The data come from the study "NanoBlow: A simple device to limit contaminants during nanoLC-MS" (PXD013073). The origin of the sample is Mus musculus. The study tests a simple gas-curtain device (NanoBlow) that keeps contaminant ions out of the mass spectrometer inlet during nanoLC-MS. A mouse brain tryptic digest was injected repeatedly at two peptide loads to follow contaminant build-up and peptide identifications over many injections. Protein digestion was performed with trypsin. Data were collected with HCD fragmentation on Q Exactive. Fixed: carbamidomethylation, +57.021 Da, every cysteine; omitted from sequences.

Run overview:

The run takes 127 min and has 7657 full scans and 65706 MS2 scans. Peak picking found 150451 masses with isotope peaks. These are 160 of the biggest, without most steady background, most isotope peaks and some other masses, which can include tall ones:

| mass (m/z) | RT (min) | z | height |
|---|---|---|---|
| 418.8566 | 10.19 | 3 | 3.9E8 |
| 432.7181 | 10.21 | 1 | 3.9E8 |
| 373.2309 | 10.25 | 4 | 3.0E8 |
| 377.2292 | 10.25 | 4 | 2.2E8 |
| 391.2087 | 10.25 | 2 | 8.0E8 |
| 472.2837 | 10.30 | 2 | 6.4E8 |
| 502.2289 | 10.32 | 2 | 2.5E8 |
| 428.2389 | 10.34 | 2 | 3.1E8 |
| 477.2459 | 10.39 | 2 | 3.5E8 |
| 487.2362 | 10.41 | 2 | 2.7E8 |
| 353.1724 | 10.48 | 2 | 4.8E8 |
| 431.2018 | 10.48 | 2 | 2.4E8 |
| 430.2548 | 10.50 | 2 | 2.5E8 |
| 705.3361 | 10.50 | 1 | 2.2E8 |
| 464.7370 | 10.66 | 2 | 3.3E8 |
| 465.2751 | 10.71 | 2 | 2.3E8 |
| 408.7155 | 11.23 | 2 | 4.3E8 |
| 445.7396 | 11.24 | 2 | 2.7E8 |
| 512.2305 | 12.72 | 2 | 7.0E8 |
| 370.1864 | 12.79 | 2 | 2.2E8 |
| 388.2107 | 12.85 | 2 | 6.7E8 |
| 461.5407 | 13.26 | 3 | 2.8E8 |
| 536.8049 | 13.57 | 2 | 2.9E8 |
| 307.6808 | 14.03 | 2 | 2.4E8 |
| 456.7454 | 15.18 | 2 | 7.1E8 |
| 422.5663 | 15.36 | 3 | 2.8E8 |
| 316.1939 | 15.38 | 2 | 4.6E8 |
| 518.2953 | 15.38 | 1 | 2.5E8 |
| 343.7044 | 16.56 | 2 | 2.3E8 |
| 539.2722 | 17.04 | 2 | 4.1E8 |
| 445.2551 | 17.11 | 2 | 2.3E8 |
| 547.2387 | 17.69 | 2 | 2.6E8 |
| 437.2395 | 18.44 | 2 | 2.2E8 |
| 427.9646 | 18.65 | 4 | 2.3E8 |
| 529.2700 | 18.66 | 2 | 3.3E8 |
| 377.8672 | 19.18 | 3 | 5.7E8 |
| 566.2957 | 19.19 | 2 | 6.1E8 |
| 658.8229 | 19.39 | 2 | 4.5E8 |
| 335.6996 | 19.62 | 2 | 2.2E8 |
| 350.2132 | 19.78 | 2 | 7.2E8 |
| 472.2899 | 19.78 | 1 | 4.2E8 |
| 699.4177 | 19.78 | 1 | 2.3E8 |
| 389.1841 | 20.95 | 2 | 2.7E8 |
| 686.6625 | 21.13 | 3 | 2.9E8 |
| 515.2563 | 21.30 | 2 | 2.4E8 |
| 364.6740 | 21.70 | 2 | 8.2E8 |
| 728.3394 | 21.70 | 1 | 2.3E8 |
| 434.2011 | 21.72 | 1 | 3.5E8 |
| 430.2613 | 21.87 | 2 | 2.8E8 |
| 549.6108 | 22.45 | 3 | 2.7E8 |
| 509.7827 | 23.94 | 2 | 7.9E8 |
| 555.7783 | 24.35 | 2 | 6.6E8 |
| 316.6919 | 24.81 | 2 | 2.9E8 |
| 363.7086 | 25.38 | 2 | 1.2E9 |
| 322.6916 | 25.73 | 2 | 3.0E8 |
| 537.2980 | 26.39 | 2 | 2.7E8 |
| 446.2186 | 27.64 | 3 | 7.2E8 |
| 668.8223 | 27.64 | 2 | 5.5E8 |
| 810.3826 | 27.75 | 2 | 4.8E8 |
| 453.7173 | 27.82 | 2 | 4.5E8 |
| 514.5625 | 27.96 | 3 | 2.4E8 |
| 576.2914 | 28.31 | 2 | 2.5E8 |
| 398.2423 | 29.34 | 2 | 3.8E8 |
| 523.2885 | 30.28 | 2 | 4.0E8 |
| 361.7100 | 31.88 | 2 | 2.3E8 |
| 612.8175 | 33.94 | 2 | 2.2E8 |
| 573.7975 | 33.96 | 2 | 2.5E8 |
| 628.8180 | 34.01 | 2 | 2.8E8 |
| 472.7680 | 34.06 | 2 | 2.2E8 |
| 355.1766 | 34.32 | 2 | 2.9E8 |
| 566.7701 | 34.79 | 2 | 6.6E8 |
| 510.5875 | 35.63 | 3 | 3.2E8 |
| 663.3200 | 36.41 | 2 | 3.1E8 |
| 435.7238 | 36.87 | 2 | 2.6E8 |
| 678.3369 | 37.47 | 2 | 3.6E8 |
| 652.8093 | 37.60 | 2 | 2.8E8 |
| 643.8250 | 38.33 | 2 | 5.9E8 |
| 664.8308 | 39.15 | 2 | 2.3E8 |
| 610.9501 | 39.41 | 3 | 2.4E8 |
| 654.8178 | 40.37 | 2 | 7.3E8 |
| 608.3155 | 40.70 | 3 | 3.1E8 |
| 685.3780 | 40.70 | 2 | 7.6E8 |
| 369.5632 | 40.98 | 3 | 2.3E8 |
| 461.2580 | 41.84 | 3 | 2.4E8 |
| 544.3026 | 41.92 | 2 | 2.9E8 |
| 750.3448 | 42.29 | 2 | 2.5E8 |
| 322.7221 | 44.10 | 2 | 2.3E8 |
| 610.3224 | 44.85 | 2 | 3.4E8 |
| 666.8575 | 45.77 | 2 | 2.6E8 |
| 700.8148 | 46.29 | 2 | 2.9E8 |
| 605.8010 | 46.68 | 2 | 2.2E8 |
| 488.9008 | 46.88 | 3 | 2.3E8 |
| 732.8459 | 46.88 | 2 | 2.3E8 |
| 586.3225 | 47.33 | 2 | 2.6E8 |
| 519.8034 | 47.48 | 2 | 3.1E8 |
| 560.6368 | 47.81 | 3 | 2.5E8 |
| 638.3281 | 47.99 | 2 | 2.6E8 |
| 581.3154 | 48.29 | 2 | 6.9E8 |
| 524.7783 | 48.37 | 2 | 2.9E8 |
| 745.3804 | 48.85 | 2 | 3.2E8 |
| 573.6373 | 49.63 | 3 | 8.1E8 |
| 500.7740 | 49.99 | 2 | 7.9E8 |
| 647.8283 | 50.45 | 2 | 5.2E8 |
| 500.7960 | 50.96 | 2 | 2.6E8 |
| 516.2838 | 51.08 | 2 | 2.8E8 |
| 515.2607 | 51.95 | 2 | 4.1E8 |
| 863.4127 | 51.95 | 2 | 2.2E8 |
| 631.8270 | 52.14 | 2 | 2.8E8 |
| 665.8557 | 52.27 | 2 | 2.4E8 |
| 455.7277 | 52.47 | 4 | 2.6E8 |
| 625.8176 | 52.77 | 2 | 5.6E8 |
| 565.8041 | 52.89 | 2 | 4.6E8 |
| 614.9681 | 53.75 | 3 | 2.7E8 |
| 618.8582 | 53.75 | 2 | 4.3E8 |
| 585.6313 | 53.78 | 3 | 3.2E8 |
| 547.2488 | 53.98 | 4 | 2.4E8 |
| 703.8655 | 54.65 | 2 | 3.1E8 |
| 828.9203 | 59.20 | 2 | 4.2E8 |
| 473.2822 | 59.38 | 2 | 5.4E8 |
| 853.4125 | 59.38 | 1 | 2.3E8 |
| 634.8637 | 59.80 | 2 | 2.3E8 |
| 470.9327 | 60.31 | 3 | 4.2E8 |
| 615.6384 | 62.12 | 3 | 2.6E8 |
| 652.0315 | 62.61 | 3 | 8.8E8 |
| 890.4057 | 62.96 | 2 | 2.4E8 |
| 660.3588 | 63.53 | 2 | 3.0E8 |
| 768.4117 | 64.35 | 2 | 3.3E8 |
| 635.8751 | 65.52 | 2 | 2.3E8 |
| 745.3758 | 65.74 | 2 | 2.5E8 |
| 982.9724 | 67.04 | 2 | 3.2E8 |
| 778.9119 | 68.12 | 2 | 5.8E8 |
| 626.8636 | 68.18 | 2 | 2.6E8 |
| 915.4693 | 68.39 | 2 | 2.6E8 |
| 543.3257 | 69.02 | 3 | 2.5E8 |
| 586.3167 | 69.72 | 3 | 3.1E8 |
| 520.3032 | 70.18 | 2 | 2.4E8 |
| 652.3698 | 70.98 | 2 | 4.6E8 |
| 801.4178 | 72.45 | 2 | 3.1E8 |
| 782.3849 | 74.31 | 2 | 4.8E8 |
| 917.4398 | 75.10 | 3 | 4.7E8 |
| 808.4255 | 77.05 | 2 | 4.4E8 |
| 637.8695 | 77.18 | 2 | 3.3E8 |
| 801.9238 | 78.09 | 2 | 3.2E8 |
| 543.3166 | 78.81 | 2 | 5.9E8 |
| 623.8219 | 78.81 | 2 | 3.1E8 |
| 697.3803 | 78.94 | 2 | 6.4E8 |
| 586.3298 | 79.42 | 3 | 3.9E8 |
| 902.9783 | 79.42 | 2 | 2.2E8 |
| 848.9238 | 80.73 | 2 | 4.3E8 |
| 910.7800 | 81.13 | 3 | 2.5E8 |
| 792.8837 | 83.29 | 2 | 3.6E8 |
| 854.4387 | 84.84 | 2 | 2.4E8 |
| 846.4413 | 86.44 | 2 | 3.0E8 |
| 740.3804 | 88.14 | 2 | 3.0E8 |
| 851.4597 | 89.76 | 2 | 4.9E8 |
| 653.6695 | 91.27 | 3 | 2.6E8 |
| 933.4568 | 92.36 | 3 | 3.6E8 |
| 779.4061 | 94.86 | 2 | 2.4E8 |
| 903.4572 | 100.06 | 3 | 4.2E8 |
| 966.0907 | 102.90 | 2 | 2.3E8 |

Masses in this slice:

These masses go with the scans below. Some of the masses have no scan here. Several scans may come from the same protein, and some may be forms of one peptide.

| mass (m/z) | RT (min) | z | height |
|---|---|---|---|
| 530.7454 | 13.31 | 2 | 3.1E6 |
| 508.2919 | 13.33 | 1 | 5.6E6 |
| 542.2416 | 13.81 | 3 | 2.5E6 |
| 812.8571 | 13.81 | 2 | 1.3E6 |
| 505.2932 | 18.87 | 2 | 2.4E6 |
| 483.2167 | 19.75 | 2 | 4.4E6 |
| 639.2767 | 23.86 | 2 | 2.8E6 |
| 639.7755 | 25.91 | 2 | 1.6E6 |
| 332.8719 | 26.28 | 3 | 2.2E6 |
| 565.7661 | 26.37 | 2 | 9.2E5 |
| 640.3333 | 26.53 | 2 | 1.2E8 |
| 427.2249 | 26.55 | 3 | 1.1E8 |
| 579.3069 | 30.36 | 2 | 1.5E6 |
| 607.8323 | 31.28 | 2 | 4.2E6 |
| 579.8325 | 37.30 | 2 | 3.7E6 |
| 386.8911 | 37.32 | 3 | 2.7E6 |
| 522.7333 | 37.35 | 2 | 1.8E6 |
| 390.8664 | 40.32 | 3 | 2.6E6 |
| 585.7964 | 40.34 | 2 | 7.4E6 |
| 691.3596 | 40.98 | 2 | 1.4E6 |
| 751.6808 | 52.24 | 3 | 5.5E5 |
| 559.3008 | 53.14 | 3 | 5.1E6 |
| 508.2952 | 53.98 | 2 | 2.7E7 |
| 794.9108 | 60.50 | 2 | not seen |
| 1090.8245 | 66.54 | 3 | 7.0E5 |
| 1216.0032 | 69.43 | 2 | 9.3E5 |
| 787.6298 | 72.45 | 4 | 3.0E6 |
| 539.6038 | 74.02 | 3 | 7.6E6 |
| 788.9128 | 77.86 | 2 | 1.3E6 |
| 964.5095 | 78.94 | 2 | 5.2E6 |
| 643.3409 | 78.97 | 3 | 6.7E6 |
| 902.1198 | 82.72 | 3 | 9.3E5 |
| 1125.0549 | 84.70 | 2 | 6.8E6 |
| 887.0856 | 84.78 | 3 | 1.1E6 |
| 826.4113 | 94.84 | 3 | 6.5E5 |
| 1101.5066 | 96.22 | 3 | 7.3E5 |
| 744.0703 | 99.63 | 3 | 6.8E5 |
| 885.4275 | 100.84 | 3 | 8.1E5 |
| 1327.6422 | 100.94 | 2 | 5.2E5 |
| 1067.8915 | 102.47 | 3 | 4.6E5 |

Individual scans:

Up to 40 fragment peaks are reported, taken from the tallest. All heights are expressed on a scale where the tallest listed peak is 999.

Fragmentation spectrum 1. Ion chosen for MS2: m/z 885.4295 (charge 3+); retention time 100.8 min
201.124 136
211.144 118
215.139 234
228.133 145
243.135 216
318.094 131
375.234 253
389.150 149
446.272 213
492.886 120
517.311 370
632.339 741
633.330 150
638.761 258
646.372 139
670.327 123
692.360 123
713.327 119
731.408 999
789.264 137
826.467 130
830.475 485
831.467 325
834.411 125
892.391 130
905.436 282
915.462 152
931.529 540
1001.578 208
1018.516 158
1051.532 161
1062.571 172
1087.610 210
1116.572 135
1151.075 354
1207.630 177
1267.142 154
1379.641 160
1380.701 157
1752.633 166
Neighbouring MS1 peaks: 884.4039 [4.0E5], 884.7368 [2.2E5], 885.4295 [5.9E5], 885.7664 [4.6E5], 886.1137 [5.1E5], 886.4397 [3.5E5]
Identified fragments:
| m/z | ion |
|---|---|
| 731.408 | y7 |
| 632.339 | y6 |
| 931.529 | y9 |
| 830.475 | y8 |
| 517.311 | y5 |
| 905.436 | b9 |
| 375.234 | y3 |
| 215.139 | internal IE-CO |
| 243.135 | internal IE |
| 446.272 | y4 |
| 1062.571 | y10 |
| 1379.641 | y13 |
| 1018.516 | b10 |
| 228.133 | internal NL |
| 201.124 | internal IS |
| 318.094 | internal SDD |
| 834.411 | b8 |
Candidates, best first:
* YGISNLDAAIEGASDDMTVVDAASLR | 90%

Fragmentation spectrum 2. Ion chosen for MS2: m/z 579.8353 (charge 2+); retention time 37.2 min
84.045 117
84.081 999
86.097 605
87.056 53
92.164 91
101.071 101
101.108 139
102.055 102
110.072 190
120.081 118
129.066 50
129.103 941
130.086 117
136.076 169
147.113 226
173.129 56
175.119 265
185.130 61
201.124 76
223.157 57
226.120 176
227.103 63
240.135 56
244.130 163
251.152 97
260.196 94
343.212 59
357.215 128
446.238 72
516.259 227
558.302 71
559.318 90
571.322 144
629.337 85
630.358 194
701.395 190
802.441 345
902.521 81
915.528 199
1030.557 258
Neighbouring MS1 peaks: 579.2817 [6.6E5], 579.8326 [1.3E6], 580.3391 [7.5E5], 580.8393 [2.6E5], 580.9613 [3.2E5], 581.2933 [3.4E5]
Identified fragments:
| m/z | ion |
|---|---|
| 84.081 | imm. K-NH3 |
| 86.097 | imm. L/I |
| 802.441 | y8 |
| 175.119 | y1 |
| 1030.557 | y10 |
| 915.528 | y9 |
| 630.358 | y6 |
| 701.395 | y7 |
| 226.120 | b2-H2O |
| 244.130 | b2 |
| 571.322 | p-NH3²⁺ |
| 101.108 | a1 |
| 357.215 | b3 |
| 84.045 | imm. E-H2O |
| 102.055 | imm. E |
| 559.318 | y5 |
| 446.238 | y4 |
| 227.103 | b2-NH3 |
| 185.130 | internal AL |
Candidates, best first:
* KDITAALAAER | 99%

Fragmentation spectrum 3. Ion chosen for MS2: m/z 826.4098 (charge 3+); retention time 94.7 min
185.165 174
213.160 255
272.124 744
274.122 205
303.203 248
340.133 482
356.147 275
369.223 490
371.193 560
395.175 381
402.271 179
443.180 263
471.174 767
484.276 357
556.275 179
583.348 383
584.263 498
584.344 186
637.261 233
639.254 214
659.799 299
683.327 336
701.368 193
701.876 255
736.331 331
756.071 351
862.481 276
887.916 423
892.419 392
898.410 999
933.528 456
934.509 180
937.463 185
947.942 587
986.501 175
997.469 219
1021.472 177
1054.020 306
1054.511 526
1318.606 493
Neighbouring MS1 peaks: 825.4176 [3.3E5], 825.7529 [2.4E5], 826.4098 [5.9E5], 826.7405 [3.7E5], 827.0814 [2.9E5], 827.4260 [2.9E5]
Identified fragments:
| m/z | ion |
|---|---|
| 898.410 | y17²⁺ |
| 272.124 | b3 |
| 947.942 | y18²⁺ |
| 371.193 | b4 |
| 583.348 | b6 |
| 484.276 | b5 |
| 1054.020 | y20²⁺ |
| 303.203 | y3 |
| 997.469 | y19²⁺ |
| 402.271 | y4 |
Candidates, best first:
* GDVVLVVPSDSEADQDAGWLVGVK plus a sodium ion in place of a proton (+21.982 Da), site not determined | 40%

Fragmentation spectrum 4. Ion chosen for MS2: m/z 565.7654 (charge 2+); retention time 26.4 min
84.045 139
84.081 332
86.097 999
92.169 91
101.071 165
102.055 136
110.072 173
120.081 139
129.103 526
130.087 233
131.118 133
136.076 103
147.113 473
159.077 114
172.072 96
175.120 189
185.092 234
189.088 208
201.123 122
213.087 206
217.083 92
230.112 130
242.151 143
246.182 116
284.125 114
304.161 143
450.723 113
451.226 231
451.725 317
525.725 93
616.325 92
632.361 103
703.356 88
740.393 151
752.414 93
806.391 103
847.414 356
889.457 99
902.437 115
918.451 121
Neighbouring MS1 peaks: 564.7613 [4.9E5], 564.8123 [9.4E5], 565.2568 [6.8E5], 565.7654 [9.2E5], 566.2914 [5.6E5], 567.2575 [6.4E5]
Identified fragments:
| m/z | ion |
|---|---|
| 86.097 | imm. L/I |
| 847.414 | y8 |
| 185.092 | a2 |
| 213.087 | b2 |
| 175.120 | y1 |
| 918.451 | y9 |
| 284.125 | b3 |
| 450.723 | y9-H2O²⁺ |
| 616.325 | y5 |
| 703.356 | y6 |
Candidates, best first:
* DPAGSSPCALR | 99%

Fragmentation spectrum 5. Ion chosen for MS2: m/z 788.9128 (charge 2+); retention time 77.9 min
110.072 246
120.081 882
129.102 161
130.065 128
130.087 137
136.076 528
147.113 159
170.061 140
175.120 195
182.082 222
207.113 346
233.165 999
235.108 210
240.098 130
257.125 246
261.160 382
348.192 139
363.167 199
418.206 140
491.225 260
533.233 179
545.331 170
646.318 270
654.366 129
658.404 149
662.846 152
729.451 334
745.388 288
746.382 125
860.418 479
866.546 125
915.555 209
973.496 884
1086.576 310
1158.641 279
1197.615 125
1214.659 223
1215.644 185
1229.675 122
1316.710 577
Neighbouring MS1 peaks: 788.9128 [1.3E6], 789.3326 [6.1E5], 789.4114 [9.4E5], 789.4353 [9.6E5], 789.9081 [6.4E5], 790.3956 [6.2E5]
Identified fragments:
| m/z | ion |
|---|---|
| 973.496 | y8 |
| 136.076 | imm. Y |
| 860.418 | y7 |
| 207.113 | a2 |
| 1086.576 | y9 |
| 745.388 | y6 |
| 646.318 | y5 |
| 491.225 | b4 |
| 257.125 | internal QQ |
| 1214.659 | y10 |
| 235.108 | b2 |
| 363.167 | b3 |
| 175.120 | y1 |
| 533.233 | y4 |
| 662.846 | y11-H2O²⁺ |
| 418.206 | y3 |
| 1197.615 | y10-NH3 |
Candidates, best first:
* AYQQILDVLDENR | 99%
Likely interfering peptide: FISADQSVALGELVK, 2+, precursor 788.92. Ions: y1 147.113, b2 261.160, b3 348.192, y5 545.331, y7 729.451, y9 915.555, y11 1158.641, y12 1229.675, y13 1316.710

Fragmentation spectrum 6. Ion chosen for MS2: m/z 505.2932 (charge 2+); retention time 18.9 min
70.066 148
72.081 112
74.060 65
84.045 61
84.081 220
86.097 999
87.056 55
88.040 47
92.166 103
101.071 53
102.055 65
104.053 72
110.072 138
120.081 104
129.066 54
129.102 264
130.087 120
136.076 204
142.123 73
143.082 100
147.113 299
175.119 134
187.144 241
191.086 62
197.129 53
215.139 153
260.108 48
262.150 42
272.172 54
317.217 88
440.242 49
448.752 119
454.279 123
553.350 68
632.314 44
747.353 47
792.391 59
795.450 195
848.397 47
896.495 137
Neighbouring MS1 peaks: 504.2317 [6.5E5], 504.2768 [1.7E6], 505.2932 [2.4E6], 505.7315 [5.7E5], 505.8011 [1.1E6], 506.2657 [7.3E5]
Identified fragments:
| m/z | ion |
|---|---|
| 86.097 | imm. L/I |
| 147.113 | y1 |
| 129.102 | y1-H2O |
| 187.144 | a2 |
| 84.081 | imm. K-NH3 |
| 795.450 | y7 |
| 215.139 | b2 |
| 110.072 | imm. H |
| 896.495 | y8 |
| 454.279 | y4 |
| 130.087 | y1-NH3 |
| 448.752 | y8²⁺ |
| 72.081 | imm. V |
| 317.217 | y3 |
| 553.350 | y5 |
| 74.060 | imm. T |
| 84.045 | imm. Q-NH3 |
| 87.056 | imm. N |
| 101.071 | imm. Q |
| 197.129 | b2-H2O |
| 440.242 | y8-NH3²⁺ |
Candidates, best first:
* ITNQVHGLK | 99%

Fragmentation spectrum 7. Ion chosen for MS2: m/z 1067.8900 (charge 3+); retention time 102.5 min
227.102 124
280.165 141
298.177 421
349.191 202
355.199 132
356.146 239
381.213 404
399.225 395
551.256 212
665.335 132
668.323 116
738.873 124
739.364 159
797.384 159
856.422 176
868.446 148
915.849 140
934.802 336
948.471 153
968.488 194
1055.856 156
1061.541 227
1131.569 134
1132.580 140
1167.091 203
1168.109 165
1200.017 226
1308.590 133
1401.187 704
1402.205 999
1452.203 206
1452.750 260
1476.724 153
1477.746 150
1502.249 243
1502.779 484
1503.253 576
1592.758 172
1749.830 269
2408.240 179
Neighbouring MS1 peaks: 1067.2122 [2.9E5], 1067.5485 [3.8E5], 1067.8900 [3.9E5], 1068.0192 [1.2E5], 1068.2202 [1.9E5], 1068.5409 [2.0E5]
Identified fragments: nothing assigned
Candidates, best first: none found

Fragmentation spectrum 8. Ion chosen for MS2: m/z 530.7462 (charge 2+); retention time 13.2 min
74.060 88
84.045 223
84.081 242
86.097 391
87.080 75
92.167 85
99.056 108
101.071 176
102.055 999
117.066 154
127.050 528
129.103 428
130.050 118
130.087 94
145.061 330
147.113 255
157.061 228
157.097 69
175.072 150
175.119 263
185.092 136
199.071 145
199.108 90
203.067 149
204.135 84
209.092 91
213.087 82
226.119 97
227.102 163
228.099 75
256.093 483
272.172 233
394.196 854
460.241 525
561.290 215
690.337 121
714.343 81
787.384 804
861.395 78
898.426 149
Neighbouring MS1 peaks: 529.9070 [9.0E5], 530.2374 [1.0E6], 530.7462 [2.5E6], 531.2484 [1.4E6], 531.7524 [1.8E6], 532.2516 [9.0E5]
Identified fragments:
| m/z | ion |
|---|---|
| 102.055 | imm. E |
| 394.196 | y7²⁺ |
| 787.384 | y7 |
| 127.050 | b2-H2O |
| 460.241 | y4 |
| 256.093 | b3-H2O |
| 129.103 | y1-H2O |
| 145.061 | b2 |
| 147.113 | y1 |
| 84.081 | imm. K-NH3 |
| 84.045 | imm. E-H2O |
| 561.290 | y5 |
| 227.102 | internal EP |
| 117.066 | a2 |
| 185.092 | internal PS |
| 690.337 | y6 |
| 130.087 | y1-NH3 |
| 209.092 | internal EP-H2O |
| 199.108 | internal TP |
| 74.060 | imm. T |
| 157.097 | internal PS-CO |
Candidates, best first:
* GSEPETPSEK | 99%

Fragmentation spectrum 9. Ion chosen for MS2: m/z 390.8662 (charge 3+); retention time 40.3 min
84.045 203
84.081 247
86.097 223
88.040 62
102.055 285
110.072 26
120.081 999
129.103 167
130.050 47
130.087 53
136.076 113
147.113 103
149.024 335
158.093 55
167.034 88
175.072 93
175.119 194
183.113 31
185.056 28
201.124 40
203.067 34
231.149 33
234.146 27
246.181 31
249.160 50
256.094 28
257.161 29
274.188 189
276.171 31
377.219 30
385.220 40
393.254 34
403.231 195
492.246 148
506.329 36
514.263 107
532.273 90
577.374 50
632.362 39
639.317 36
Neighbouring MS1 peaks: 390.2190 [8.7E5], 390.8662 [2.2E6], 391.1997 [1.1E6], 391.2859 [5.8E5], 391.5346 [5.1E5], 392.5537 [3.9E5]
Identified fragments:
| m/z | ion |
|---|---|
| 120.081 | imm. F |
| 102.055 | imm. E |
| 84.081 | imm. K-NH3 |
| 84.045 | imm. E-H2O |
| 403.231 | y3 |
| 175.119 | y1 |
| 274.188 | y2 |
| 492.246 | b4 |
| 514.263 | y4-H2O |
| 532.273 | y4 |
| 88.040 | imm. D |
| 158.093 | y1-NH3 |
| 385.220 | y3-H2O |
| 639.317 | b5 |
| 276.171 | b2 |
| 377.219 | b3 |
| 257.161 | y2-NH3 |
Candidates, best first:
* KFTDFEEVR | 99%

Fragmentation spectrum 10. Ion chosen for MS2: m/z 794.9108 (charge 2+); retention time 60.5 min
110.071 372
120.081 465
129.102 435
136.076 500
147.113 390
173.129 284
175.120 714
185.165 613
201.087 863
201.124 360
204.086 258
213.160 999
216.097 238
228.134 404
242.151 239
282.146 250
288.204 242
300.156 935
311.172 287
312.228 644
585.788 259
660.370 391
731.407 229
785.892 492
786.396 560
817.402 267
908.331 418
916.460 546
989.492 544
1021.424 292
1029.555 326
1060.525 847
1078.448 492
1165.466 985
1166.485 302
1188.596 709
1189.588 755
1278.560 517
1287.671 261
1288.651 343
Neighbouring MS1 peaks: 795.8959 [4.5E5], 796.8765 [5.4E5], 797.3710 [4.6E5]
Identified fragments:
| m/z | ion |
|---|---|
| 1189.588 | y9 |
| 175.120 | y1 |
| 786.396 | p-NH3²⁺ |
| 916.460 | y7 |
| 136.076 | imm. Y |
| 785.892 | p-H2O²⁺ |
| 110.071 | imm. H |
| 1029.555 | y8 |
| 311.172 | b3-H2O |
| 817.402 | y6 |
| 216.097 | b2 |
Candidates, best first:
* QSLACIVNYHLDR | 90%
Likely interfering peptide: EAVVQAEEAAAEITR, 2+, precursor 793.90. Ions: b2 201.087, b3 300.156, y6 660.370, y7 731.407, y9 989.492, y11 1188.596

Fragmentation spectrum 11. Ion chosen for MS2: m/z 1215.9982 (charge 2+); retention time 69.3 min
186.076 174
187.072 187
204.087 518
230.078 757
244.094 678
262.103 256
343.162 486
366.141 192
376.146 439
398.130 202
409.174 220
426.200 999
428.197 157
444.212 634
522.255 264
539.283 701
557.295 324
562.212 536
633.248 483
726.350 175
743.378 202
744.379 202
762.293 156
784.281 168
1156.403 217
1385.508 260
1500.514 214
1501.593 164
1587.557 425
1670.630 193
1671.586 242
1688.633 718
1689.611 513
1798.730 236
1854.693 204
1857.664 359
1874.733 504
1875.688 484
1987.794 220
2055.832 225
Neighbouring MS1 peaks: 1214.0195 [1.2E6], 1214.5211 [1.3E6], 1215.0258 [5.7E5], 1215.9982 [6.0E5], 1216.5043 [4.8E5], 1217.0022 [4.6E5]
Identified fragments:
| m/z | ion |
|---|---|
| 426.200 | b4-H2O |
| 230.078 | b2 |
| 1688.633 | y17 |
| 539.283 | b5-H2O |
| 244.094 | y2-H2O |
| 444.212 | b4 |
| 562.212 | y6 |
| 343.162 | b3 |
| 633.248 | y7 |
| 376.146 | y4 |
| 1587.557 | y16 |
| 1857.664 | y18-NH3 |
| 557.295 | b5 |
| 1385.508 | y14 |
| 262.103 | y2 |
| 1671.586 | y17-NH3 |
| 1798.730 | b16 |
| 2055.832 | b19 |
| 1987.794 | y19 |
| 1156.403 | y12 |
| 1500.514 | y15 |
| 743.378 | b6 |
| 1670.630 | y17-H2O |
| 187.072 | internal GE |
| 726.350 | b6-NH3 |
| 784.281 | y8 |
Candidates, best first:
* DNLTLWTSDTQGDEAEAGEGGEN plus a sodium ion in place of a proton (+21.982 Da), site not determined | 90%

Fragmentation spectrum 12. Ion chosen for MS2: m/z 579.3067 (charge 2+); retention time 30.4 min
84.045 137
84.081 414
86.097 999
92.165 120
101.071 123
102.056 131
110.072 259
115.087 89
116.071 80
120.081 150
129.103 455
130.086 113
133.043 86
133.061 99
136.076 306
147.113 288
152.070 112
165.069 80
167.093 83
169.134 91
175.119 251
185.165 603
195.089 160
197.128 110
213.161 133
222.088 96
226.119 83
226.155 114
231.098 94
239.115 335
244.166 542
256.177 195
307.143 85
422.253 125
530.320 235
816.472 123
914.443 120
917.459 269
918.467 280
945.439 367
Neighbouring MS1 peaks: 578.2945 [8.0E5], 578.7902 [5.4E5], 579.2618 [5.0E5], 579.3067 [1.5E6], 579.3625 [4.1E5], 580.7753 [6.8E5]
Identified fragments:
| m/z | ion |
|---|---|
| 86.097 | imm. L/I |
| 185.165 | a2 |
| 244.166 | y2 |
| 129.103 | y1-H2O |
| 84.081 | imm. K-NH3 |
| 945.439 | y8 |
| 147.113 | y1 |
| 84.045 | imm. E-H2O |
| 213.161 | b2 |
| 102.056 | imm. E |
| 101.071 | imm. Q |
| 914.443 | b8 |
| 226.155 | y2-H2O |
| 130.086 | y1-NH3 |
Candidates, best first:
* IVEQDTMPPK | 25%

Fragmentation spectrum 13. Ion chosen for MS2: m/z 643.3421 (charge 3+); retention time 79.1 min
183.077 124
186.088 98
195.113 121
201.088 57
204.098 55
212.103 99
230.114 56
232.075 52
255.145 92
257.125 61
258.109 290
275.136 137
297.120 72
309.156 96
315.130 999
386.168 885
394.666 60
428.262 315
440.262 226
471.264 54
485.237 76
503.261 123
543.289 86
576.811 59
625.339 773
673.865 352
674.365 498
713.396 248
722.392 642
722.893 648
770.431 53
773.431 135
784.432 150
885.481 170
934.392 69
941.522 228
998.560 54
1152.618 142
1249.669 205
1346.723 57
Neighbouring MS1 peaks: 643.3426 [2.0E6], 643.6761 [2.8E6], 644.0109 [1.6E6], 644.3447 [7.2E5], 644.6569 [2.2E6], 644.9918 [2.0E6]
Identified fragments:
| m/z | ion |
|---|---|
| 315.130 | b4 |
| 386.168 | b5 |
| 625.339 | y12²⁺ |
| 722.893 | y14²⁺ M+1 |
| 722.392 | y14²⁺ |
| 674.365 | y6 |
| 673.865 | y13²⁺ |
| 258.109 | b3 |
| 941.522 | y9 |
| 440.262 | y4 |
| 1249.669 | y12 |
| 1152.618 | y11 |
| 773.431 | y7 |
| 183.077 | b2-H2O |
| 503.261 | internal PPPPN |
| 195.113 | internal PP |
| 212.103 | internal PN |
| 186.088 | internal AGG |
| 309.156 | internal PPN |
| 255.145 | y2-NH3 |
| 485.237 | b6 |
| 297.120 | b4-H2O |
| 257.125 | internal AGGA |
| 576.811 | y11²⁺ |
| 1346.723 | y13 |
| 201.088 | b2 |
| 230.114 | a3 |
| 471.264 | y9²⁺ |
Candidates, best first:
* [Acetyl]-SAGGAVPPPPNPAVSFPAPR | 99%

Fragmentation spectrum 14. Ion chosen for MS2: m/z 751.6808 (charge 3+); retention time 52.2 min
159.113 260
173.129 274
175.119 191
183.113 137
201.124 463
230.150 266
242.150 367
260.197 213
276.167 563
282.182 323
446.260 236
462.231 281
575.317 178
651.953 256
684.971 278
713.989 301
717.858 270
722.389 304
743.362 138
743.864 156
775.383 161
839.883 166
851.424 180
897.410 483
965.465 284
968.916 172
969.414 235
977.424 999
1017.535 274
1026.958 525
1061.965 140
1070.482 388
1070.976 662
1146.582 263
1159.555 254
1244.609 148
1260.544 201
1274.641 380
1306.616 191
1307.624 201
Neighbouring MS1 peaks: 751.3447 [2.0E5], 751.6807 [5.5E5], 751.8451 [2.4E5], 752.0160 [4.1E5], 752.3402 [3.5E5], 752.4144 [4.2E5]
Identified fragments:
| m/z | ion |
|---|---|
| 977.424 | y16²⁺ |
| 1070.976 | y18²⁺ M+1 |
| 276.167 | y2 |
| 1026.958 | y17²⁺ |
| 897.410 | y15²⁺ |
| 201.124 | b2 |
| 1070.482 | y18²⁺ |
| 282.182 | b3-H2O |
| 722.389 | y6 |
| 713.989 | y18³⁺ |
| 965.465 | y8 |
| 462.231 | y4 |
| 684.971 | y17³⁺ |
| 173.129 | a2 |
| 717.858 | y12²⁺ |
| 651.953 | y16³⁺ |
| 1159.555 | y10 |
| 969.414 | y16-NH3²⁺ M+1 |
| 1307.624 | y11 M+1 |
| 175.119 | y1 |
| 1306.616 | y11 |
| 851.424 | y7 |
| 575.317 | y5 |
| 968.916 | y16-NH3²⁺ |
| 839.883 | y14²⁺ |
| 775.383 | y13²⁺ |
| 1061.965 | y18-NH3²⁺ |
| 183.113 | b2-H2O |
Candidates, best first:
* ISVCDEDKFGHNEFIGETR | 99%

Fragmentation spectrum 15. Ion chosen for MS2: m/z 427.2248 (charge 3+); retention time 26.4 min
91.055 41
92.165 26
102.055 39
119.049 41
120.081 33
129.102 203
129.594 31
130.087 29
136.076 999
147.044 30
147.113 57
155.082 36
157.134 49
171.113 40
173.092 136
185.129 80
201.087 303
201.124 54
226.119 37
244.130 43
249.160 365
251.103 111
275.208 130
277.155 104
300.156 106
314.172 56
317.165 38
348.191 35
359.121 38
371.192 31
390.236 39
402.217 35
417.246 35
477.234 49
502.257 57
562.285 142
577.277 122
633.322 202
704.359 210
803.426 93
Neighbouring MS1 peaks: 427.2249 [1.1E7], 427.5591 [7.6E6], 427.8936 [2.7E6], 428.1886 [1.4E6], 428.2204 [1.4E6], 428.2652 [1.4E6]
Identified fragments:
| m/z | ion |
|---|---|
| 136.076 | imm. Y |
| 249.160 | a2 |
| 201.087 | internal AE |
| 704.359 | y7 |
| 129.102 | y1-H2O |
| 633.322 | y6 |
| 562.285 | y5 |
| 173.092 | internal AE-CO |
| 275.208 | y2 |
| 300.156 | internal AEV |
| 277.155 | b2 |
| 803.426 | y8 |
| 185.129 | internal LA |
| 502.257 | y10²⁺ |
| 147.113 | y1 |
| 314.172 | internal LAE |
| 477.234 | b4 |
| 157.134 | internal LA-CO |
| 244.130 | y4-H2O²⁺ |
| 171.113 | internal VA |
| 390.236 | y3 |
| 102.055 | imm. E |
| 317.165 | y6²⁺ |
| 359.121 | internal AGDD |
| 348.191 | b3 |
| 402.217 | y8²⁺ |
| 371.192 | internal AEVA |
| 129.594 | y2-NH3²⁺ |
| 130.087 | y1-NH3 |
Candidates, best first:
* YLAEVAAGDDKK | 99%

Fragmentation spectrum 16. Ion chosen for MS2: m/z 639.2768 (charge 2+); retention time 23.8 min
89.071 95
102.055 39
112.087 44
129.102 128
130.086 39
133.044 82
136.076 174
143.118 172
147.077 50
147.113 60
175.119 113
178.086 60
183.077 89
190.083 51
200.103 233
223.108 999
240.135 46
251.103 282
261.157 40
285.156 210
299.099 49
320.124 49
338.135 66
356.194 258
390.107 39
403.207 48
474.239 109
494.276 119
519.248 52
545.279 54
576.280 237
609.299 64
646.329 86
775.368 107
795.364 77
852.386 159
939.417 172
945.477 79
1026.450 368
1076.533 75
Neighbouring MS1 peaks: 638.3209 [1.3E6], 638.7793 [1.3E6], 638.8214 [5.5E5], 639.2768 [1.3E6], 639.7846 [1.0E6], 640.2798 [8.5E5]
Identified fragments:
| m/z | ion |
|---|---|
| 175.119 | y1 |
| 474.239 | y5 |
| 775.368 | y8 |
| 646.329 | y7 |
| 133.044 | imm. C(cam) |
| 945.477 | y10 |
| 545.279 | y6 |
| 403.207 | y4 |
| 112.087 | imm. R-NH3 |
| 102.055 | imm. E |
| 390.107 | b4 |
Candidates, best first:
* DGCGLETAAGNGR | 90%
Likely interfering peptide: SYSSGGEDGYVR, 2+, precursor 638.78. Ions: b2 251.103, b3 338.135, y4 494.276, y5 609.299, y7 795.364, y8 852.386, y9 939.417, y10 1026.450

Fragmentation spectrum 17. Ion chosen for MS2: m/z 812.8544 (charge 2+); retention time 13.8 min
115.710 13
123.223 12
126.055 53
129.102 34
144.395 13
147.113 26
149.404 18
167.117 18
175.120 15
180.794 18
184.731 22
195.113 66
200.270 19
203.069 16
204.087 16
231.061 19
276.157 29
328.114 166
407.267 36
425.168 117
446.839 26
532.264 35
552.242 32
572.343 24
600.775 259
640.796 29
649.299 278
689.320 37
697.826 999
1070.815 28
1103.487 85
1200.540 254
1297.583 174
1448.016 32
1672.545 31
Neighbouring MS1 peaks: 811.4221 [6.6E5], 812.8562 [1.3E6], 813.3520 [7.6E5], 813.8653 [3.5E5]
Identified fragments:
| m/z | ion |
|---|---|
| 697.826 | y12²⁺ |
| 649.299 | y11²⁺ |
| 600.775 | y10²⁺ |
| 1200.540 | y10 |
| 1297.583 | y11 |
| 328.114 | b3 |
| 425.168 | b4 |
| 1103.487 | y9 |
| 195.113 | internal PP |
| 689.320 | y12-NH3²⁺ |
| 129.102 | y1-H2O |
| 552.242 | y9²⁺ |
| 276.157 | y2 |
| 147.113 | y1 |
| 231.061 | b2 |
| 167.117 | internal PP-CO |
| 203.069 | a2 |
Candidates, best first:
* DDPPPPEDDENKEK | 90%

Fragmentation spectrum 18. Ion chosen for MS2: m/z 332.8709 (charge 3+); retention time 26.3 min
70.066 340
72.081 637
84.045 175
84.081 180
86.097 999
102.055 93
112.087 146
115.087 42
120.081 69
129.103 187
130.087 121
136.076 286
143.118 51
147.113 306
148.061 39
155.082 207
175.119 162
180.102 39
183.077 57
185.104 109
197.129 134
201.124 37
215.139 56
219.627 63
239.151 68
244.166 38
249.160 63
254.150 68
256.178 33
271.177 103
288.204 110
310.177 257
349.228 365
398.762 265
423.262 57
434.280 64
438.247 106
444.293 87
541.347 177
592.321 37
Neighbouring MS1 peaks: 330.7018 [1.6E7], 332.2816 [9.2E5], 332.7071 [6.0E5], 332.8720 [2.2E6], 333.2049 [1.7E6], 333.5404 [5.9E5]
Identified fragments:
| m/z | ion |
|---|---|
| 86.097 | imm. L/I |
| 72.081 | imm. V |
| 349.228 | y6²⁺ |
| 70.066 | imm. P |
| 398.762 | y7²⁺ |
| 155.082 | internal PG |
| 541.347 | y5 |
| 84.045 | imm. E-H2O |
| 175.119 | y1 |
| 112.087 | imm. R-NH3 |
| 288.204 | y2 |
| 438.247 | b4-H2O |
| 271.177 | y5²⁺ |
| 102.055 | a1 |
| 444.293 | y4 |
| 254.150 | internal PGV |
| 434.280 | y8²⁺ |
| 219.627 | b4-H2O²⁺ |
| 183.077 | b2-H2O |
| 592.321 | b6-H2O |
| 256.178 | internal VR |
Candidates, best first:
* EAVRPGVLR | 99%

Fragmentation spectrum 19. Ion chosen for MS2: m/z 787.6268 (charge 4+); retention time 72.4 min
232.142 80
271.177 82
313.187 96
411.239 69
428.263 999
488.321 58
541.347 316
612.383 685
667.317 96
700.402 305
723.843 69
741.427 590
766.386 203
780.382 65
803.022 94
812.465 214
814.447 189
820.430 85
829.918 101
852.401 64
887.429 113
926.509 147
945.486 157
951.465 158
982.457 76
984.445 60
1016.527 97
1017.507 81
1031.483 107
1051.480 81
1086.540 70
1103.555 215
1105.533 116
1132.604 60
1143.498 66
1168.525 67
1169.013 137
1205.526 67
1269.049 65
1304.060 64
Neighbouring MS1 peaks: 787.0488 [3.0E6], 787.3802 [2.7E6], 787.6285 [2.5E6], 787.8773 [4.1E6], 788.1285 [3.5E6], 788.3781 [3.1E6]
Identified fragments:
| m/z | ion |
|---|---|
| 428.263 | y4 |
| 612.383 | y6 |
| 741.427 | y7 |
| 541.347 | y5 |
| 812.465 | y8 |
| 951.465 | b16²⁺ |
| 926.509 | y9 |
| 887.429 | b15²⁺ |
| 1031.483 | b17²⁺ |
| 829.918 | b14²⁺ |
| 313.187 | b3 |
| 803.022 | b20³⁺ |
| 271.177 | y5²⁺ |
| 232.142 | y2 |
| 1086.540 | y10 |
| 411.239 | y4-NH3 |
| 723.843 | b12²⁺ |
| 1168.525 | b19²⁺ |
| 780.382 | b13²⁺ |
| 1304.060 | b22²⁺ |
Candidates, best first:
* AQLESLIEHCHQLVDQCCNAEALPVGR | 99%
Likely interfering peptide: SHSNQLVTDCISAMNPDTVLR, 3+, precursor 786.71. Ions: y4 488.321, b6 667.317, y6 700.402, b7 766.386, y7 814.447, y8 945.486, b9 982.457, y9 1016.527, y10 1103.555

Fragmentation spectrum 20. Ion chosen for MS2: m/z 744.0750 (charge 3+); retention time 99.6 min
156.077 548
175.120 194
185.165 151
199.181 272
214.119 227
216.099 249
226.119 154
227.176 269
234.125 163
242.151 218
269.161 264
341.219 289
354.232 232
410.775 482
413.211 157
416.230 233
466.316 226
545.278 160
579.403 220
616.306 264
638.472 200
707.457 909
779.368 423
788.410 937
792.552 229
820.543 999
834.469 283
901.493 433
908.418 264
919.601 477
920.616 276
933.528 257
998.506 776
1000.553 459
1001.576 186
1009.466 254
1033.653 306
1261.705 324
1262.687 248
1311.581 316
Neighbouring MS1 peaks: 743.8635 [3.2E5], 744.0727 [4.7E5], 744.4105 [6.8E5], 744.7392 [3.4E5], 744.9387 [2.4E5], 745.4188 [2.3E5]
Identified fragments:
| m/z | ion |
|---|---|
| 820.543 | b7 |
| 707.457 | b6 |
| 156.077 | y1 |
| 410.775 | b7²⁺ |
| 919.601 | b8 |
| 779.368 | y6 |
| 1311.581 | y11 |
| 1033.653 | b9 |
| 341.219 | internal VLQ |
| 834.469 | b15-H2O²⁺ |
| 269.161 | y2 |
| 616.306 | y5 |
| 908.418 | y7 |
| 1009.466 | y8 |
| 416.230 | y3 |
| 354.232 | b6²⁺ |
| 792.552 | a7 |
| 214.119 | internal VN |
| 466.316 | b4 |
| 579.403 | b5 |
| 242.151 | internal LQ |
| 175.120 | b3-H2O²⁺ |
| 545.278 | y4 |
Candidates, best first:
* RPLVLQLVNSTTEYAEFLH | 99%

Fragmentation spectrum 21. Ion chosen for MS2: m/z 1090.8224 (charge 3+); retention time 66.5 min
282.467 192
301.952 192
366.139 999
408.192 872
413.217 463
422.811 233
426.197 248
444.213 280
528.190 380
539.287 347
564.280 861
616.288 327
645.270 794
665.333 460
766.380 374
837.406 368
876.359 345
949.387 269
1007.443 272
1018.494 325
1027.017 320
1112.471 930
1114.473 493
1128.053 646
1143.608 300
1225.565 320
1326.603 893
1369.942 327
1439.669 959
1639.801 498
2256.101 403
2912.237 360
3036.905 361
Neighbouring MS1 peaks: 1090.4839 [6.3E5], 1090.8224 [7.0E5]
Identified fragments:
| m/z | ion |
|---|---|
| 1326.603 | b26²⁺ |
| 616.288 | y6 |
| 444.213 | y4-H2O |
Candidates, best first:
* AASRTESTTTLDSETTSDVGNPDPAM[Oxidation]PGGEEK via the M+3 peak | 30%
* AASRTESTTTLDSETTSDVGN[Deamidated]PDPAM[Oxidation]PGGEEK via the M+2 peak | 20%

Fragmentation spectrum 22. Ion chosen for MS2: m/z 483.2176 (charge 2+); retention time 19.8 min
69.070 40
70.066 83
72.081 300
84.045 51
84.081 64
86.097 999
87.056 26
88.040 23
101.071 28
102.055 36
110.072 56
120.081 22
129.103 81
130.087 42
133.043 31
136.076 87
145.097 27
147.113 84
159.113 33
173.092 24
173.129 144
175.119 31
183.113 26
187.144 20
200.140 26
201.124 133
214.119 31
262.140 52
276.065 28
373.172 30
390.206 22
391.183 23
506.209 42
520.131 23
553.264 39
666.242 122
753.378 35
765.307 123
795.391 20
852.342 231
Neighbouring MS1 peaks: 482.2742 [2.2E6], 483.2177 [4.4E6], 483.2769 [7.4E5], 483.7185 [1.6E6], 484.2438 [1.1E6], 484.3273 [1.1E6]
Identified fragments:
| m/z | ion |
|---|---|
| 86.097 | imm. L/I |
| 72.081 | imm. V |
| 852.342 | y7 |
| 173.129 | a2 |
| 201.124 | b2 |
| 765.307 | y6 |
| 666.242 | y5 |
| 147.113 | y1 |
| 129.103 | y1-H2O |
| 84.081 | imm. K-NH3 |
| 262.140 | y2 |
| 84.045 | imm. E-H2O |
| 130.087 | y1-NH3 |
| 506.209 | y4 |
| 102.055 | imm. E |
| 133.043 | imm. C(cam) |
| 373.172 | y3-H2O |
| 276.065 | internal CD |
| 183.113 | b2-H2O |
| 520.131 | internal CDED |
| 88.040 | imm. D |
| 391.183 | y3 |
Candidates, best first:
* ISVCDEDK | 99%

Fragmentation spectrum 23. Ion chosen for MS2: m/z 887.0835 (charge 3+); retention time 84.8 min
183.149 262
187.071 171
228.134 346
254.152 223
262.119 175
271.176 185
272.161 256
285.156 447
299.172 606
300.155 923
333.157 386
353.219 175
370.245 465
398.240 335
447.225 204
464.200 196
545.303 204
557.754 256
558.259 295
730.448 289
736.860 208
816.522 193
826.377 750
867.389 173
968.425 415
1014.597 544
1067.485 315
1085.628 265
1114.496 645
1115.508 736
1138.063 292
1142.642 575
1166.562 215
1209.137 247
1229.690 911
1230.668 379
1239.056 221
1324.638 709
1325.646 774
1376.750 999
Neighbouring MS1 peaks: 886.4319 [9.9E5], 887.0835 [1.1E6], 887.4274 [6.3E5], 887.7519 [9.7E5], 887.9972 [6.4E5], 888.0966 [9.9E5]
Identified fragments:
| m/z | ion |
|---|---|
| 968.425 | y8 |
| 333.157 | b3 |
| 1067.485 | y9 |
| 1166.562 | y10 |
| 464.200 | b4 |
| 262.119 | b2 |
Candidates, best first:
* NFAMIGLGCGEGGEVVVTDM[Oxidation]DTIEK via the M+1 peak | 90%

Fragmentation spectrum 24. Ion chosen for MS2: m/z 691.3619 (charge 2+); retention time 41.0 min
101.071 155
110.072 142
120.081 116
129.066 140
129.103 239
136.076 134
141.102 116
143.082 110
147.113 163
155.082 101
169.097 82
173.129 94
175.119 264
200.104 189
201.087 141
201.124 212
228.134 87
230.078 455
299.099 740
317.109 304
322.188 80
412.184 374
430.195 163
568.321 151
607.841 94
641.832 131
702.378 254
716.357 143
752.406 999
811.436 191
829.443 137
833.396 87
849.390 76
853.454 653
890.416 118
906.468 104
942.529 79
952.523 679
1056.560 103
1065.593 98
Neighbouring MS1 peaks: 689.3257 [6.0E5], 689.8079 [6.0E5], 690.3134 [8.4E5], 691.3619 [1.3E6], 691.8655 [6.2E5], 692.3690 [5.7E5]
Identified fragments:
| m/z | ion |
|---|---|
| 752.406 | y7 |
| 299.099 | b3-H2O |
| 952.523 | y9 |
| 853.454 | y8 |
| 230.078 | b2 |
| 412.184 | b4-H2O |
| 317.109 | b3 |
| 175.119 | y1 |
| 201.124 | internal SI |
| 200.104 | internal QA |
| 430.195 | b4 |
| 101.071 | imm. Q |
| 568.321 | y5 |
| 173.129 | internal SI-CO |
Candidates, best first:
* NDSIVTPSPPQAR | 99%

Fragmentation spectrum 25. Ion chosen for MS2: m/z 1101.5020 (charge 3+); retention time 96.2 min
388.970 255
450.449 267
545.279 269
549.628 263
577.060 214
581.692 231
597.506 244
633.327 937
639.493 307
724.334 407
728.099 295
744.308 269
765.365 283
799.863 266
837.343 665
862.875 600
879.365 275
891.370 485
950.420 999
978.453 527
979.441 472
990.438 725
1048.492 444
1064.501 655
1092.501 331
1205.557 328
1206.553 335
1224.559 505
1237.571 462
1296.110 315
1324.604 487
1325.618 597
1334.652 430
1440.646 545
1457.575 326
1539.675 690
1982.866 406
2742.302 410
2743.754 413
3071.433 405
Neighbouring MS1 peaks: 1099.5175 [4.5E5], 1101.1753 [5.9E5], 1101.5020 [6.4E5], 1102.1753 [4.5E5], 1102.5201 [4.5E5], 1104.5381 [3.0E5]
Identified fragments:
| m/z | ion |
|---|---|
| 633.327 | y5 |
| 990.438 | b9 |
| 1539.675 | b14 |
| 862.875 | b16²⁺ |
| 978.453 | y8 |
| 891.370 | b8 |
| 1206.553 | y10 |
| 744.308 | b7 |
Candidates, best first:
* HGFETGDFVSFSEVQGMIQLN[Deamidated]GCQPM[Oxidation]EIK | 40%
* HGFETGDFVSFSEVQGMIQLNGCQPM[Oxidation]EIK via the M+1 peak | 20%
* HGFETGDFVSFSEVQGMIQ[Deamidated]LNGCQPM[Oxidation]EIK | 20%

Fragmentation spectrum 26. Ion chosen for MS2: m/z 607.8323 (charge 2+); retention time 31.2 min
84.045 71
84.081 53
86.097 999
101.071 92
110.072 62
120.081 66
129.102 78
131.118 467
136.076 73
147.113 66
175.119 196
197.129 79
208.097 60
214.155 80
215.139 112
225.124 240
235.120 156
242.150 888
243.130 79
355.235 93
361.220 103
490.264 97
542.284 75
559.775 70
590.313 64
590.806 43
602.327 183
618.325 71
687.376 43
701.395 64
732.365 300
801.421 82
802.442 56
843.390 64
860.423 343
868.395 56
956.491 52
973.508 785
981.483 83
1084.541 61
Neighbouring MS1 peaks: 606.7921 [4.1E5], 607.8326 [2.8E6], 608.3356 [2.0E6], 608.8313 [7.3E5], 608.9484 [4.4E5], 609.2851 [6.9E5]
Identified fragments:
| m/z | ion |
|---|---|
| 86.097 | imm. L/I |
| 242.150 | b2 |
| 973.508 | y8 |
| 860.423 | y7 |
| 732.365 | y6 |
| 225.124 | b2-NH3 |
| 175.119 | y1 |
| 361.220 | y3 |
| 490.264 | y4 |
| 355.235 | b3 |
| 101.071 | imm. Q |
| 214.155 | a2 |
| 542.284 | y9-H2O²⁺ |
| 618.325 | y5 |
| 84.045 | imm. E-H2O |
| 843.390 | y7-NH3 |
| 1084.541 | y9-NH3 |
Candidates, best first:
* LQLQNQESVR | 99%

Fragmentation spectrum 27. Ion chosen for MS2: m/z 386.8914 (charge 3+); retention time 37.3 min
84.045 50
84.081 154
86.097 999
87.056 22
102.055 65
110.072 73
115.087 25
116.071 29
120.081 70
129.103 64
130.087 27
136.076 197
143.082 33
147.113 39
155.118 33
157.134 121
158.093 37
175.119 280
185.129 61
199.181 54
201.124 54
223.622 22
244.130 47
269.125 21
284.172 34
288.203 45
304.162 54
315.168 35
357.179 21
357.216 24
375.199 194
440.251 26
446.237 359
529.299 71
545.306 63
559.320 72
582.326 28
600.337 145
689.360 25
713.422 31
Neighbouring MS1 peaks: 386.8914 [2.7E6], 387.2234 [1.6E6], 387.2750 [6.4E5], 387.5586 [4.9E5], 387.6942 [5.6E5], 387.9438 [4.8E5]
The same neutral mass as scan 2, in a different charge state and at about the same time. Recurring here: scan 2's b2, b3, y1, y4 and y5.
Identified fragments:
| m/z | ion |
|---|---|
| 86.097 | imm. L/I |
| 446.237 | y4 |
| 175.119 | y1 |
| 375.199 | y3 |
| 84.081 | imm. K-NH3 |
| 600.337 | b6 |
| 157.134 | internal AL-CO |
| 559.320 | y5 |
| 529.299 | b5 |
| 102.055 | imm. E |
| 185.129 | internal AL |
| 304.162 | y2 |
| 84.045 | imm. E-H2O |
| 244.130 | b2 |
| 158.093 | y1-NH3 |
| 143.082 | internal AA |
| 713.422 | b7 |
| 582.326 | b6-H2O |
| 440.251 | b4-H2O |
| 115.087 | internal AA-CO |
| 357.216 | b3 |
| 223.622 | y4²⁺ |
Candidates, best first:
* KDITAALAAER | 99%

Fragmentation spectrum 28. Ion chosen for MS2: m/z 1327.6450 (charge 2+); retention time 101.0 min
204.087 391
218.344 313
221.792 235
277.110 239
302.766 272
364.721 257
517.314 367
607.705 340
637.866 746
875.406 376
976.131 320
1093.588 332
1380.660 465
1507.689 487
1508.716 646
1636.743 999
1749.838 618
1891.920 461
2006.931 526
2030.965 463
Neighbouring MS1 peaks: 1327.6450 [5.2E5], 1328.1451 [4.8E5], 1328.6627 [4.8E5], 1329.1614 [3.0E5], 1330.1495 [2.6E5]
Identified fragments:
| m/z | ion |
|---|---|
| 1636.743 | y16 |
| 1749.838 | y17 |
| 2006.931 | y20 |
| 1507.689 | y15 |
| 1891.920 | y19 |
| 875.406 | y17²⁺ |
| 517.314 | y5 |
Candidates, best first:
* YGISNLDAAIEGASDDMTVVDAASLR | 60%

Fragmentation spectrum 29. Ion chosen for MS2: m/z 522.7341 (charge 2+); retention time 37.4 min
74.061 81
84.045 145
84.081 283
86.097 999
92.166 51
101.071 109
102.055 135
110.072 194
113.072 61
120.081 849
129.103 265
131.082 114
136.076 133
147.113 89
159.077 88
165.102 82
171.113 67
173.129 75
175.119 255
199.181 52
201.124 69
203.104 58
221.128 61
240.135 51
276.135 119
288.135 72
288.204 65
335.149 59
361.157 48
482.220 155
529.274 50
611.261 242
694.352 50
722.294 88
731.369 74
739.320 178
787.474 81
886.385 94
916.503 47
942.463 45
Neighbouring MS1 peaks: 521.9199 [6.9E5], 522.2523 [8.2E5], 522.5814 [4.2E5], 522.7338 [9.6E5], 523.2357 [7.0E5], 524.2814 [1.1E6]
Identified fragments:
| m/z | ion |
|---|---|
| 120.081 | imm. F |
| 175.119 | y1 |
| 611.261 | y4 |
| 739.320 | y5 |
| 482.220 | y3 |
| 84.045 | imm. E-H2O |
| 102.055 | imm. E |
| 131.082 | a2 |
| 101.071 | imm. Q |
| 886.385 | y6 |
| 722.294 | y5-NH3 |
| 159.077 | b2 |
| 74.061 | imm. T |
| 288.135 | b3-H2O |
| 335.149 | y2 |
| 361.157 | y5-H2O²⁺ |
Candidates, best first:
* GTFQEFCR | 99%

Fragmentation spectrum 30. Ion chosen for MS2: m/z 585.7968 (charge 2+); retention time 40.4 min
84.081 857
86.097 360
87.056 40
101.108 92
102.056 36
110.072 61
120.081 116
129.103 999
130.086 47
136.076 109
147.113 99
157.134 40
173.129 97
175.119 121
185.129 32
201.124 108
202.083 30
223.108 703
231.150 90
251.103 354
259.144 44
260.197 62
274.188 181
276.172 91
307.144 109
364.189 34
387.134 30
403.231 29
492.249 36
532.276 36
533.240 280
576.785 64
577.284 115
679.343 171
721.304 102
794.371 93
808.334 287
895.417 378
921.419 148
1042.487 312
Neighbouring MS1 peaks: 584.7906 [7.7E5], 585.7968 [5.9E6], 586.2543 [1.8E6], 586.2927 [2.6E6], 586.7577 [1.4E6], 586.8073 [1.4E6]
The same neutral mass as scan 9, at another charge and at about the same time. Recurring here: scan 9's b2, b4, y1, y2, y3 and y4.
Identified fragments:
| m/z | ion |
|---|---|
| 84.081 | imm. K-NH3 |
| 895.417 | y7 |
| 1042.487 | y8 |
| 274.188 | y2 |
| 679.343 | y5 |
| 175.119 | y1 |
| 120.081 | imm. F |
| 577.284 | p-NH3²⁺ |
| 794.371 | y6 |
| 101.108 | a1 |
| 276.172 | b2 |
| 576.785 | p-H2O²⁺ |
| 259.144 | b2-NH3 |
| 102.056 | imm. E |
| 492.249 | b4 |
| 532.276 | y4 |
| 403.231 | y3 |
Candidates, best first:
* KFTDFEEVR | 99%
Likely interfering peptide: SYLSGMPECK, 2+, precursor 586.26. Ions: y1 147.113, b2 251.103, y2 307.144, b3 364.189, y4 533.240, y6 721.304, y7 808.334, y8 921.419

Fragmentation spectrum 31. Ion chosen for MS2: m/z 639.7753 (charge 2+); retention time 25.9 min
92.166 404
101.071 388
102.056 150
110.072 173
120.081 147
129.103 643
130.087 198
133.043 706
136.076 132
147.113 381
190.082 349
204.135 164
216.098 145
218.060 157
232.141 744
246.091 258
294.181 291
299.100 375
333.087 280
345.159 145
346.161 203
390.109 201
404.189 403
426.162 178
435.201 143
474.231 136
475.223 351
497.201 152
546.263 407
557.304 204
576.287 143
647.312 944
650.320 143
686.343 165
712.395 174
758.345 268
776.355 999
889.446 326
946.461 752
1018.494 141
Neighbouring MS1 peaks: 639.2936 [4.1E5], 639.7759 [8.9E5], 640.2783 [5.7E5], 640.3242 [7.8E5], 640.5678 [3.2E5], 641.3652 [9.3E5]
Relative to scan 16, this peptide measures about 1.00 Da heavier. Recurring here: that scan's b4. Moved by the same mass: that scan's y6 to 546.263, y7 to 647.312, y8 to 776.355, y10 to 946.461.
Identified fragments:
| m/z | ion |
|---|---|
| 776.355 | y8 |
| 647.312 | y7 |
| 946.461 | y10 |
| 232.141 | y2 |
| 133.043 | imm. C(cam) |
| 546.263 | y6 |
| 404.189 | y4 |
| 475.223 | y5 |
| 889.446 | y9 |
| 333.087 | b3 |
| 758.345 | y8-H2O |
| 390.109 | b4 |
| 218.060 | internal GC |
| 102.056 | imm. E |
Candidates, best first:
* DGCGLETAAGN[Deamidated]GR | 98%

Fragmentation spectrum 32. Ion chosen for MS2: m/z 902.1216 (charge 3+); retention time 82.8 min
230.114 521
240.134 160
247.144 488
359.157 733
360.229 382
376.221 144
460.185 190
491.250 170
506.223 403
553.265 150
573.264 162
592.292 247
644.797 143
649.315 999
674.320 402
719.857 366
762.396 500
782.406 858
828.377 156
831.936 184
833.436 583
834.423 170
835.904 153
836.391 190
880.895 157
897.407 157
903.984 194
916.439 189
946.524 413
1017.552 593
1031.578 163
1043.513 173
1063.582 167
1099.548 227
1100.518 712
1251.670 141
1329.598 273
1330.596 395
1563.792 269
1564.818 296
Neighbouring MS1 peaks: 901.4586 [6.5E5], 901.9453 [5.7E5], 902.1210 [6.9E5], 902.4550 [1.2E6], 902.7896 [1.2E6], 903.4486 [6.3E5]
Identified fragments:
| m/z | ion |
|---|---|
| 649.315 | y6 |
| 359.157 | b3 |
| 1017.552 | y10 |
| 833.436 | y8 |
| 230.114 | b2 |
| 762.396 | y7 |
| 946.524 | y9 |
| 506.223 | b4 |
| 674.320 | b6 |
| 592.292 | y5 |
| 831.936 | y17²⁺ |
| 491.250 | y4 |
| 240.134 | internal APA |
| 376.221 | y3 |
Candidates, best first:
* TQEFPAPAAETGAETSVALALGTDTQK | 99%

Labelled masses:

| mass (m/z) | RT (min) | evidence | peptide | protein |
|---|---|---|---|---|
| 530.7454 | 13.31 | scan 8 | GSEPETPSEK | Srcin1 |
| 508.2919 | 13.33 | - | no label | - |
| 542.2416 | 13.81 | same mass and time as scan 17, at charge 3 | DDPPPPEDDENKEK | Skp1 |
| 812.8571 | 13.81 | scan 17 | DDPPPPEDDENKEK | Skp1 |
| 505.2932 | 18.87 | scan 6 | ITNQVHGLK | Psmd7 |
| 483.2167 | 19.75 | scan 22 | ISVCDEDK | Rph3a (or a close relative) |
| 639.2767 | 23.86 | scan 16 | DGCGLETAAGNGR | Vbp1 |
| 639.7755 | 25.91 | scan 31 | DGCGLETAAGN[Deamidated]GR | Vbp1 |
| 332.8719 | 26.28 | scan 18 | EAVRPGVLR | Ado |
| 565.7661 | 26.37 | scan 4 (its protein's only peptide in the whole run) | DPAGSSPCALR | Lmtk3 (rests on one peptide) |
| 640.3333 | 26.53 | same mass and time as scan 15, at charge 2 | YLAEVAAGDDKK | Ywhaz |
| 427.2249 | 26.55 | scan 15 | YLAEVAAGDDKK | Ywhaz |
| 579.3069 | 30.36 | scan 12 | IVEQDTMPPK (only a guess) | Ddx3x (or a close relative), if the peptide is right |
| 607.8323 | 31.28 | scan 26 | LQLQNQESVR | a variant or close relative of Srcin1 |
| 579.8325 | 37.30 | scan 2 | KDITAALAAER | Dnm1 |
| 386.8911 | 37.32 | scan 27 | KDITAALAAER | Dnm1 |
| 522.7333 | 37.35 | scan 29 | GTFQEFCR | Sult4a1 |
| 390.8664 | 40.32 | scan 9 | KFTDFEEVR | Dnm1 |
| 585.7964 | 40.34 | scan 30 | KFTDFEEVR | Dnm1 |
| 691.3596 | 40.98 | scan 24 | NDSIVTPSPPQAR | Mff |
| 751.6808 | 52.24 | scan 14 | ISVCDEDKFGHNEFIGETR | Rph3a |
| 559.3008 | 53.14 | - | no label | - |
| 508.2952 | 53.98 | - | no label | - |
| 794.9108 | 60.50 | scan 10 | QSLACIVNYHLDR | Nectin1 |
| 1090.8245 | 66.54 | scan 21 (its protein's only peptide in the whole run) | AASRTESTTTLDSETTSDVGNPDPAM[Oxidation]PGGEEK via the M+3 peak (only a guess) | Cracd, if the peptide is right (rests on one peptide) |
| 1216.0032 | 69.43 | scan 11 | DNLTLWTSDTQGDEAEAGEGGEN with a sodium ion in place of a proton (+21.982 Da); the site is not settled | Ywhaz |
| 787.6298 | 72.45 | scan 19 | AQLESLIEHCHQLVDQCCNAEALPVGR | Sult4a1 |
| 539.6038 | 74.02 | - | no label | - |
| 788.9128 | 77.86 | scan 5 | AYQQILDVLDENR | Mff |
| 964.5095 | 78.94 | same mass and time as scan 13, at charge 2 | [Acetyl]-SAGGAVPPPPNPAVSFPAPR | Mal2 |
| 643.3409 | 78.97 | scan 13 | [Acetyl]-SAGGAVPPPPNPAVSFPAPR | Mal2 |
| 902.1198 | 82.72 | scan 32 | TQEFPAPAAETGAETSVALALGTDTQK | Tbc1d10b |
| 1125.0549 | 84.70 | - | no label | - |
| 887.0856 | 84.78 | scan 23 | NFAMIGLGCGEGGEVVVTDM[Oxidation]DTIEK via the M+1 peak | Uba1 |
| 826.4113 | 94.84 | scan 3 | GDVVLVVPSDSEADQDAGWLVGVK with a sodium ion in place of a proton (+21.982 Da); the site is not settled (only a guess) | Amph, if the peptide is right |
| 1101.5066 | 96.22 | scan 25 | HGFETGDFVSFSEVQGMIQLN[Deamidated]GCQPM[Oxidation]EIK (uncertain) | Uba1 |
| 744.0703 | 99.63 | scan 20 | RPLVLQLVNSTTEYAEFLH | Dnm1 |
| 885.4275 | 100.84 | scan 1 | YGISNLDAAIEGASDDMTVVDAASLR | Mff |
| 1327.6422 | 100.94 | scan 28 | YGISNLDAAIEGASDDMTVVDAASLR (uncertain) | Mff, if the peptide is right |
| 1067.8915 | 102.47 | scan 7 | no label | - |

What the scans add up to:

- Scans 1, 5 and 24: 3 peptides of Mitochondrial fission factor (Mff, Q6PCP5). These scans cover residues 144-156, 187-199 and 221-246 of its 291 residues. Scan 28 may belong here too.
- Scans 2, 9, 20, 27 and 30: 3 peptides of Dynamin-1 (Dnm1, P39053). These scans cover residues 67-85, 90-98 and 246-256 of its 867 residues.
- Scans 8 and 26: 2 peptides of SRC kinase signaling inhibitor 1 (Srcin1, Q9QWI6) or of its close relatives.
- Scans 11 and 15: 2 peptides of 14-3-3 protein zeta/delta (Ywhaz, P63101). These scans cover residues 128-139 and 223-245 of its 245 residues.
- Scans 14 and 22: 2 peptides of Rabphilin-3A (Rph3a, P47708). These scans cover residues 467-485 of its 681 residues. 1 of the peptides could also come from a close relative.
- Scans 19 and 29: 2 peptides of Sulfotransferase 4A1 (Sult4a1, P63046). These scans cover residues 156-163 and 221-247 of its 284 residues.
- Scans 23 and 25: 2 peptides of Ubiquitin-like modifier-activating enzyme 1 (Uba1, Q02053). These scans cover residues 240-268 and 486-510 of its 1058 residues.